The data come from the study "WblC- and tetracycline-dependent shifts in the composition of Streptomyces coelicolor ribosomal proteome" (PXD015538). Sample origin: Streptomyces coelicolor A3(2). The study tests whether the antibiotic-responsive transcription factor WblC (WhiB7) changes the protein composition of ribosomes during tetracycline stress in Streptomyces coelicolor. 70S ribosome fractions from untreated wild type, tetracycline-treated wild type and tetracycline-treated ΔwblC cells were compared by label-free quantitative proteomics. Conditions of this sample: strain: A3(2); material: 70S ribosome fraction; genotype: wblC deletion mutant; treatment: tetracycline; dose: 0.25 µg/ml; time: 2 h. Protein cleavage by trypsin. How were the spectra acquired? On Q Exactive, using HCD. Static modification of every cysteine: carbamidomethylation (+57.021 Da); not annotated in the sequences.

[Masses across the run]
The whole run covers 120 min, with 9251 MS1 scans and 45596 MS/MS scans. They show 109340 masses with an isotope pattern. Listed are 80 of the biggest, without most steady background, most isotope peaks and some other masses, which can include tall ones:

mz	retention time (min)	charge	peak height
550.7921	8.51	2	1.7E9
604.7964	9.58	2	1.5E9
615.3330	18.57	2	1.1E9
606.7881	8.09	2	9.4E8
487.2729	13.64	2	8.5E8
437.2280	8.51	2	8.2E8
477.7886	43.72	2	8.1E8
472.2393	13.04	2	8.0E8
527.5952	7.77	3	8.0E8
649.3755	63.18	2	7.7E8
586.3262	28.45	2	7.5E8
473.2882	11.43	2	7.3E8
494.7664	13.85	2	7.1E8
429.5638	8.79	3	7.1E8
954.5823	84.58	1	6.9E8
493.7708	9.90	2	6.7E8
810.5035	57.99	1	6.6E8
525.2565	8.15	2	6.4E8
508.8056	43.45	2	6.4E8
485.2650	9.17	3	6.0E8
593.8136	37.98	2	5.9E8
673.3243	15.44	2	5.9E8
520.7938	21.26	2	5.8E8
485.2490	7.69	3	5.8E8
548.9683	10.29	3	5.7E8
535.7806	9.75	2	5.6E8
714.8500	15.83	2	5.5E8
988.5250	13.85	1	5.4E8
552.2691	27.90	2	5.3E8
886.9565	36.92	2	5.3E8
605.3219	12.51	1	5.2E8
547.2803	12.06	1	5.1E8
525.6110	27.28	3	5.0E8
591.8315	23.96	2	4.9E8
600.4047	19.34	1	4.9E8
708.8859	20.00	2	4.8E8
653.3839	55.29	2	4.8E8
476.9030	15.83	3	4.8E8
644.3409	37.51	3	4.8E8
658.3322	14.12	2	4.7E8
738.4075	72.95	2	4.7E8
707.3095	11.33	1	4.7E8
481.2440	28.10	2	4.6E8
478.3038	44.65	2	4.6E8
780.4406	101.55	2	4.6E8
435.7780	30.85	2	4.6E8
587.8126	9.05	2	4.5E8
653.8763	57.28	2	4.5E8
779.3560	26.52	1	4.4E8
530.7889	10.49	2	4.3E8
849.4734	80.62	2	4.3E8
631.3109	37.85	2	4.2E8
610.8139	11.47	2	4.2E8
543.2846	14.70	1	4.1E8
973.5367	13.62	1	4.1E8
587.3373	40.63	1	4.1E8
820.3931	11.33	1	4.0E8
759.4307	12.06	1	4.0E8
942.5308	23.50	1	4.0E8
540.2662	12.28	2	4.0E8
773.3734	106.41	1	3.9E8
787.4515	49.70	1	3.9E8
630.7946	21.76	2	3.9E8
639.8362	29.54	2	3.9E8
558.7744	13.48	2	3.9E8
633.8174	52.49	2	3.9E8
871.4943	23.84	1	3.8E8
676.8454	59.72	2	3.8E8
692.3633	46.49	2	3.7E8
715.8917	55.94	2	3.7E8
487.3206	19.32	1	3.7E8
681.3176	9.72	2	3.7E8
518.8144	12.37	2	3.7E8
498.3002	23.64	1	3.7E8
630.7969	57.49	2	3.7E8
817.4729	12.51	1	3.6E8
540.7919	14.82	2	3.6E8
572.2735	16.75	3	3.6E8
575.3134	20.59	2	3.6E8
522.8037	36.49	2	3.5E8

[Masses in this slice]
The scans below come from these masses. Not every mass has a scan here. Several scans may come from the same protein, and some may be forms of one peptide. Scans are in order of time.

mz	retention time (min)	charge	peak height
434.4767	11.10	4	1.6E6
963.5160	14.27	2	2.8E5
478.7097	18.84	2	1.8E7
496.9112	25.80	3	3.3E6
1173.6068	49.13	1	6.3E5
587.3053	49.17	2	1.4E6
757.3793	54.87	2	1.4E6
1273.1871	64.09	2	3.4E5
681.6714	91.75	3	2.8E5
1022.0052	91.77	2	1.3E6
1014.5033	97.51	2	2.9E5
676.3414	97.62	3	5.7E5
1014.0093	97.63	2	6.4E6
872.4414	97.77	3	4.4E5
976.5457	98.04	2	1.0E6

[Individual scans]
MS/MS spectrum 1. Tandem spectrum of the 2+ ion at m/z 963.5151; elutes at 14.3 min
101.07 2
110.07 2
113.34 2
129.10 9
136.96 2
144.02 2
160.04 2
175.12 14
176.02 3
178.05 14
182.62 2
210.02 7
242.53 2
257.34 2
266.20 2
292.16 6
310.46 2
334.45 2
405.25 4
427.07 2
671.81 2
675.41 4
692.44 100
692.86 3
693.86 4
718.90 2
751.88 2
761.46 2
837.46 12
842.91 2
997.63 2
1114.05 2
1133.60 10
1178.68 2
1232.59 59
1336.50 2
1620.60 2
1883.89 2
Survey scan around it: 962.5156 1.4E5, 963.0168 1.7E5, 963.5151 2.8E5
Identified fragments: none made
Best match: no peptide assigned

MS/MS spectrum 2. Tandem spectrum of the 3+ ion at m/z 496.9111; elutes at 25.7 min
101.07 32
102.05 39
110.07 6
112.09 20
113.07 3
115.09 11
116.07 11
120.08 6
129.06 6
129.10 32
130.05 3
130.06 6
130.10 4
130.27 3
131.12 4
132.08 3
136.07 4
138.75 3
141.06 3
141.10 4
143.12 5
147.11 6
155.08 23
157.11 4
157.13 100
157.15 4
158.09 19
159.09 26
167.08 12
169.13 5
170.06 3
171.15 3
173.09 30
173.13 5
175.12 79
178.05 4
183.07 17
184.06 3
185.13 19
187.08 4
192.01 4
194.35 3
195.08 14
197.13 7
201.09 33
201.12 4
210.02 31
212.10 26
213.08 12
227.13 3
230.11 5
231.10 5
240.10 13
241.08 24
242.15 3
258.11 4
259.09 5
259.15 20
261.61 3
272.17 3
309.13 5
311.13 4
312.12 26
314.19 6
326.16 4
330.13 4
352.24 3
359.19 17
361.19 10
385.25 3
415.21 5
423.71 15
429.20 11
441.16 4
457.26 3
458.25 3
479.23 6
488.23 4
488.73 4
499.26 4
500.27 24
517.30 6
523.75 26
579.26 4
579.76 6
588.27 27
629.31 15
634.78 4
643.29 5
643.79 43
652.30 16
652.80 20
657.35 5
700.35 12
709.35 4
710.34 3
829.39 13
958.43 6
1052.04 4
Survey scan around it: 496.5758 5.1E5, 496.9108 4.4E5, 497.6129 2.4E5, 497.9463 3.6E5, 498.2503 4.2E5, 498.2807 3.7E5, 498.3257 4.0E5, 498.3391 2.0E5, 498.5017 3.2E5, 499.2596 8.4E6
Identified fragments: none made
Best match: unknown

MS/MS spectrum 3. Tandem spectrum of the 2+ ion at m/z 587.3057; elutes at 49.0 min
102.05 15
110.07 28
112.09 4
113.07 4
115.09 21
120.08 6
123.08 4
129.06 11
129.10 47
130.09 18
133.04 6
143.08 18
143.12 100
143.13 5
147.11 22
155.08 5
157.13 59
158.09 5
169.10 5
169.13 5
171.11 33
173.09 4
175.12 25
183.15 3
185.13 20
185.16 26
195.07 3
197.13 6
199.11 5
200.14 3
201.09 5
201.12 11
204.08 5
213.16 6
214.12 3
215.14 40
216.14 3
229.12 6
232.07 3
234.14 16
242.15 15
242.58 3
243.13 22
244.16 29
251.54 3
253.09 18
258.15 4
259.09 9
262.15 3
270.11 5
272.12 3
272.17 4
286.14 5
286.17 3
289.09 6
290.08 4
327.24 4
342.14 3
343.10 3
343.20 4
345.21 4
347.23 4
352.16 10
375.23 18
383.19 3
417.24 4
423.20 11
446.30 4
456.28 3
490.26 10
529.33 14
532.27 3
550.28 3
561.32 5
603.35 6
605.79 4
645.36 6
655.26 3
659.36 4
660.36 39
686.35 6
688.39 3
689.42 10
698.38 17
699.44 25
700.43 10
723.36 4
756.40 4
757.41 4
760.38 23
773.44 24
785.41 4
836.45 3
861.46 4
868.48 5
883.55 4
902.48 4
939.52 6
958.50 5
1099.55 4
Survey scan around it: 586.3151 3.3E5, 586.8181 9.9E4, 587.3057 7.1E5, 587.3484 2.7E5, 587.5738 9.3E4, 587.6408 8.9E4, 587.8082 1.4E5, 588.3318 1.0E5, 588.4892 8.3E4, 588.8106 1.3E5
Identified fragments: 102.05 -> imm. E; 112.09 -> imm. R-NH3; 115.09 -> a(2); 143.08 -> b(2); 158.09 -> y(1)-NH3; 175.12 -> y(1); 262.15 -> y(2); 272.12 -> b(3); 375.23 -> y(3); 490.26 -> y(4); 603.35 -> y(5); 660.36 -> y(6); 773.44 -> y(7); 902.48 -> y(8)
Best match: AAEELGIDLSR [99%]
Protein: DNA-directed RNA polymerase subunit beta (rpoB, Q9L0L0)

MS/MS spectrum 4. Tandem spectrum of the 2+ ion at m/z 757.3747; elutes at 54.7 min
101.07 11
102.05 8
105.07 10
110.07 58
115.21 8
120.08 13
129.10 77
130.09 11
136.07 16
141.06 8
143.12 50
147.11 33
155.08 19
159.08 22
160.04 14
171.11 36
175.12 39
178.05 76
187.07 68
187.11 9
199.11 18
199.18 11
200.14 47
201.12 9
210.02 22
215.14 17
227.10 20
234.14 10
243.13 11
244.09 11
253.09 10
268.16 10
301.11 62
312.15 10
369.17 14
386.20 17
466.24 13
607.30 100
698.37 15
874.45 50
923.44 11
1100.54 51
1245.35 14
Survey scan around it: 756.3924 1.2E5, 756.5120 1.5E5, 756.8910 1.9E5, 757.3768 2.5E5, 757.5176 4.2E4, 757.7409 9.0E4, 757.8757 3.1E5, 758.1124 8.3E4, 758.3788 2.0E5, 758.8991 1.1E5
Identified fragments: 102.05 -> imm. E; 120.08 -> imm. F; 129.10 -> y(1)-H2O; 130.09 -> y(1)-NH3; 147.11 -> y(1); 159.08 -> a(2); 187.07 -> b(2); 301.11 -> b(3); 607.30 -> y(5); 874.45 -> y(8); 1100.54 -> y(10)
Best match: GENIPEPGIPESFK [90%]
Protein: DNA-directed RNA polymerase subunit beta (rpoB, Q9L0L0)

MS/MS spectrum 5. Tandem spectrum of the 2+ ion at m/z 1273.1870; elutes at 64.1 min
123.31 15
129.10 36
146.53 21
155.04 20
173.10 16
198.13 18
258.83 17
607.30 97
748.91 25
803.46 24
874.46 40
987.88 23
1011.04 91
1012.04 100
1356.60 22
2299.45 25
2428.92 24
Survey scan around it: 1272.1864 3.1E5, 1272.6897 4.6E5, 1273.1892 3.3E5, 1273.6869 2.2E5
Identified fragments: 129.10 -> y(1)-H2O; 607.30 -> y(5); 803.46 -> b(7); 874.46 -> y(8)
Best match: VKVYEAIVKGENIPEPGIPESFK at M+2 [60%]
Protein: DNA-directed RNA polymerase subunit beta (rpoB, Q9L0L0), if the peptide is right

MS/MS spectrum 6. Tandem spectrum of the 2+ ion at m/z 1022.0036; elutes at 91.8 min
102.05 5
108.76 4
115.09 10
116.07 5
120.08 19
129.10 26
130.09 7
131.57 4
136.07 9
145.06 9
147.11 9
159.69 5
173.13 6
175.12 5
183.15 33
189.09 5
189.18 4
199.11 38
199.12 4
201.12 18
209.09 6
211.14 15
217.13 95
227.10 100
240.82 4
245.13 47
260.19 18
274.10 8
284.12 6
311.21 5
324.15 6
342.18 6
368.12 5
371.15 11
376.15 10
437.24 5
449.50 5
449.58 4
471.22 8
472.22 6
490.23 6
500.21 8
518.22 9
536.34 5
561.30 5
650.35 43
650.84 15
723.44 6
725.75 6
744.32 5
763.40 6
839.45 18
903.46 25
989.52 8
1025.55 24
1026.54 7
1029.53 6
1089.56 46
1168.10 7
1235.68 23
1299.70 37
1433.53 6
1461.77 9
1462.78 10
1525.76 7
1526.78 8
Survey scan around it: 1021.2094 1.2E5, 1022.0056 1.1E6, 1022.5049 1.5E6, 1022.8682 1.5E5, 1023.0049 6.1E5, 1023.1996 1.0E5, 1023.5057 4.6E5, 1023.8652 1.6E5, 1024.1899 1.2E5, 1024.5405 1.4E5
Identified fragments: 102.05 -> imm. E; 120.08 -> imm. F; 129.10 -> y(1)-H2O; 130.09 -> y(1)-NH3; 136.07 -> imm. Y; 145.06 -> b(2); 147.11 -> y(1); 260.19 -> y(2); 274.10 -> b(3); 284.12 -> GEP internal; 324.15 -> PEP internal; 342.18 -> PFP internal; 368.12 -> GYM[+15.9949] internal; 371.15 -> b(4); 437.24 -> PEPI internal; 471.22 -> EPFP internal; 490.23 -> a(5); 500.21 -> b(5)-H2O; 518.22 -> b(5); 536.34 -> y(4); 650.35 -> y(11)^2+; 744.32 -> b(7); 763.40 -> y(13)^2+; 903.46 -> y(7); 1089.56 -> y(9); 1299.70 -> y(11); 1525.76 -> y(13)
Best match: SGEPFPEPISVGYM[+15.9949]YILK [99%]
Protein: DNA-directed RNA polymerase subunit beta (rpoB, Q9L0L0)

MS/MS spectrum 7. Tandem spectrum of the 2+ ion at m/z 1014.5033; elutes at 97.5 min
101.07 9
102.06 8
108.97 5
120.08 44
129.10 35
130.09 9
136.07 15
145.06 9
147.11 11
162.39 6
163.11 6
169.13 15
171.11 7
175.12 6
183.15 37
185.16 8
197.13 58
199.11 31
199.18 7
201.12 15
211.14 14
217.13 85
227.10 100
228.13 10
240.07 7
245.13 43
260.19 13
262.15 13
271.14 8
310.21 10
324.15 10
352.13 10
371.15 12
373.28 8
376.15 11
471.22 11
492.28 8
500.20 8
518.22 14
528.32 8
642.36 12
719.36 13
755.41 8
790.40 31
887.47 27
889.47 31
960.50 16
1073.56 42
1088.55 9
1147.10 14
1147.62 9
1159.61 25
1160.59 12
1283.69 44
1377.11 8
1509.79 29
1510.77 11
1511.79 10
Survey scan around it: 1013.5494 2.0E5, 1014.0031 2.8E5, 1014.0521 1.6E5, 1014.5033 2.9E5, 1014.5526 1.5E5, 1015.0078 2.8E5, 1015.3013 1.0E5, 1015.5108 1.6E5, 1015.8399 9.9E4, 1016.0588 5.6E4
Identified fragments: 102.06 -> imm. E; 120.08 -> imm. F; 129.10 -> y(1)-H2O; 130.09 -> y(1)-NH3; 136.07 -> imm. Y; 145.06 -> b(2); 147.11 -> y(1); 260.19 -> y(2); 324.15 -> PEP internal; 371.15 -> b(4); 373.28 -> y(3); 471.22 -> EPFP internal; 518.22 -> b(5); 642.36 -> y(11)^2+; 887.47 -> y(7); 1073.56 -> y(9); 1283.69 -> y(11); 1509.79 -> y(13)
Best match: SGEPFPEPISVGYMYILK at M+1 [90%]
Protein: DNA-directed RNA polymerase subunit beta (rpoB, Q9L0L0)

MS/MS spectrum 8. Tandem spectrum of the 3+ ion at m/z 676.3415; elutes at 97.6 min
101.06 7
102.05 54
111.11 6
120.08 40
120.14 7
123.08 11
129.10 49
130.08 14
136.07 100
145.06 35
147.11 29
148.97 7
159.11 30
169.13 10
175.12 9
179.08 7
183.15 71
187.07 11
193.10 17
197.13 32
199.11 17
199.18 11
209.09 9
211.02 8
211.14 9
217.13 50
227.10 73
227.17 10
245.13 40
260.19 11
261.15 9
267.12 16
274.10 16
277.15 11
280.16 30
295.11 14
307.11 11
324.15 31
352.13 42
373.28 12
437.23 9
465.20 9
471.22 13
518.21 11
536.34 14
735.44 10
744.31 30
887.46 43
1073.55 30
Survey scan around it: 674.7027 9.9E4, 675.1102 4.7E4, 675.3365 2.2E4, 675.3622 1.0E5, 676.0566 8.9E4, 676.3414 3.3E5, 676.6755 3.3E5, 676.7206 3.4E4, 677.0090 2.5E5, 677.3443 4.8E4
Compared with scan 6, this peptide measures about 15.99 Da lighter. Shared peaks include scan 6's b(2), b(3), b(5), b(7), y(1), y(2) and y(4). Shifted by that mass: that scan's y(7) to 887.46, y(9) to 1073.55.
Identified fragments: 102.05 -> imm. E; 120.08 -> imm. F; 129.10 -> y(1)-H2O; 130.08 -> y(1)-NH3; 136.07 -> imm. Y; 145.06 -> b(2); 147.11 -> y(1); 260.19 -> y(2); 274.10 -> b(3); 324.15 -> PEP internal; 352.13 -> GYM internal; 373.28 -> y(3); 471.22 -> EPFP internal; 518.21 -> b(5); 536.34 -> y(4); 744.31 -> b(7); 887.46 -> y(7); 1073.55 -> y(9)
Best match: SGEPFPEPISVGYMYILK [99%]
Protein: DNA-directed RNA polymerase subunit beta (rpoB, Q9L0L0)

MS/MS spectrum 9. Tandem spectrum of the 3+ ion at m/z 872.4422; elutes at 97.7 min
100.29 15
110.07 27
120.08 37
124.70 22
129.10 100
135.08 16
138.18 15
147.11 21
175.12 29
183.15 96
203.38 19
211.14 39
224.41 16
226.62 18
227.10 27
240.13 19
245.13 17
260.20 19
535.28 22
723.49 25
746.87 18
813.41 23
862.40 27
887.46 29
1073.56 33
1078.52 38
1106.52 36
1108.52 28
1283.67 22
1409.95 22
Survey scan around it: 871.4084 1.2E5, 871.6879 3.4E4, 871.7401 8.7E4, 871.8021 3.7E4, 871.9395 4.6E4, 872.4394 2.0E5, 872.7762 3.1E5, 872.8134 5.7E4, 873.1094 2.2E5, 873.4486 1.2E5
Relative to scan 8, the neutral mass is about 588.30 Da heavier. Shared peaks include scan 8's y(1), y(2), y(7) and y(9). Shifted by that mass: scan 8's b(3) to 862.40 (b(8) here), b(5) to 1106.52 (b(10) here).
Identified fragments: 120.08 -> imm. F; 129.10 -> y(1)-H2O; 147.11 -> y(1); 260.20 -> y(2); 813.41 -> y(6)-NH3; 862.40 -> b(8); 887.46 -> y(7); 1073.56 -> y(9); 1078.52 -> a(10); 1106.52 -> b(10)
Best match: LFDGRSGEPFPEPISVGYMYILK [90%]
Protein: DNA-directed RNA polymerase subunit beta (rpoB, Q9L0L0)

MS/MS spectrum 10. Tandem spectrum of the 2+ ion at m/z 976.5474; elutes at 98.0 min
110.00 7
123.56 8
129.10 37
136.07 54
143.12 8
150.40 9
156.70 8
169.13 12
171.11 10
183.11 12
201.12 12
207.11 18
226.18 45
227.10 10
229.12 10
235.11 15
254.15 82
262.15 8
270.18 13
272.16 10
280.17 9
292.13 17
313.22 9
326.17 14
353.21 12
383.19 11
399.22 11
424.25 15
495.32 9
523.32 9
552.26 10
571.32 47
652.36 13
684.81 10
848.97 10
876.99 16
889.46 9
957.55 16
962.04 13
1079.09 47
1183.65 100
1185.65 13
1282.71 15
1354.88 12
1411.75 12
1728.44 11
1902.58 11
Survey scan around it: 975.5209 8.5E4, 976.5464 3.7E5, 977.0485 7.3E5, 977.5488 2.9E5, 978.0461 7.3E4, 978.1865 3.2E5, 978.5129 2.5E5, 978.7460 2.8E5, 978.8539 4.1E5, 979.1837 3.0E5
Identified fragments: 129.10 -> y(1)-H2O; 254.15 -> b(3)-H2O; 270.18 -> VLG internal; 272.16 -> b(3); 326.17 -> EVP internal; 399.22 -> LGVE internal; 424.25 -> b(5)-H2O; 523.32 -> b(6)-H2O; 552.26 -> PEPVE internal; 652.36 -> b(7)-H2O; 957.55 -> y(9); 1183.65 -> y(11); 1282.71 -> y(12); 1411.75 -> y(13)
Best match: ATVLGVEVPEPVEVLSSVK [90%]
Protein: Secreted protein (SCO4163, Q9KZT9)

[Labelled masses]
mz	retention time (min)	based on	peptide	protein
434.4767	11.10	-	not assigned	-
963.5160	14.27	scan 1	not assigned	-
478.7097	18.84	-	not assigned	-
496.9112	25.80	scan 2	not assigned	-
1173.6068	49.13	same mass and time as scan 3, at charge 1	AAEELGIDLSR	rpoB
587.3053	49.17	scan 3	AAEELGIDLSR	rpoB
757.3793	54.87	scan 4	GENIPEPGIPESFK	rpoB
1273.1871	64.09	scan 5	VKVYEAIVKGENIPEPGIPESFK at M+2 (uncertain)	rpoB, if the peptide is right
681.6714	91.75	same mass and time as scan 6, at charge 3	SGEPFPEPISVGYM[+15.9949]YILK	rpoB
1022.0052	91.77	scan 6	SGEPFPEPISVGYM[+15.9949]YILK	rpoB
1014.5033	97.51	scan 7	SGEPFPEPISVGYMYILK at M+1	rpoB
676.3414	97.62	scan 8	SGEPFPEPISVGYMYILK	rpoB
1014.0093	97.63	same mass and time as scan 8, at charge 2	SGEPFPEPISVGYMYILK	rpoB
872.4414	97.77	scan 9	LFDGRSGEPFPEPISVGYMYILK	rpoB
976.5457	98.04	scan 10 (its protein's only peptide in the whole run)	ATVLGVEVPEPVEVLSSVK	Secreted protein (Q9KZT9) (rests on one peptide)

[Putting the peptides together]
- Scans 3, 4, 6, 7, 8 and 9: 4 peptides of DNA-directed RNA polymerase subunit beta (rpoB, Q9L0L0). These scans cover residues 995-1017, 1094-1107 and 1142-1152 of its 1161 residues. Scan 5 may belong here too.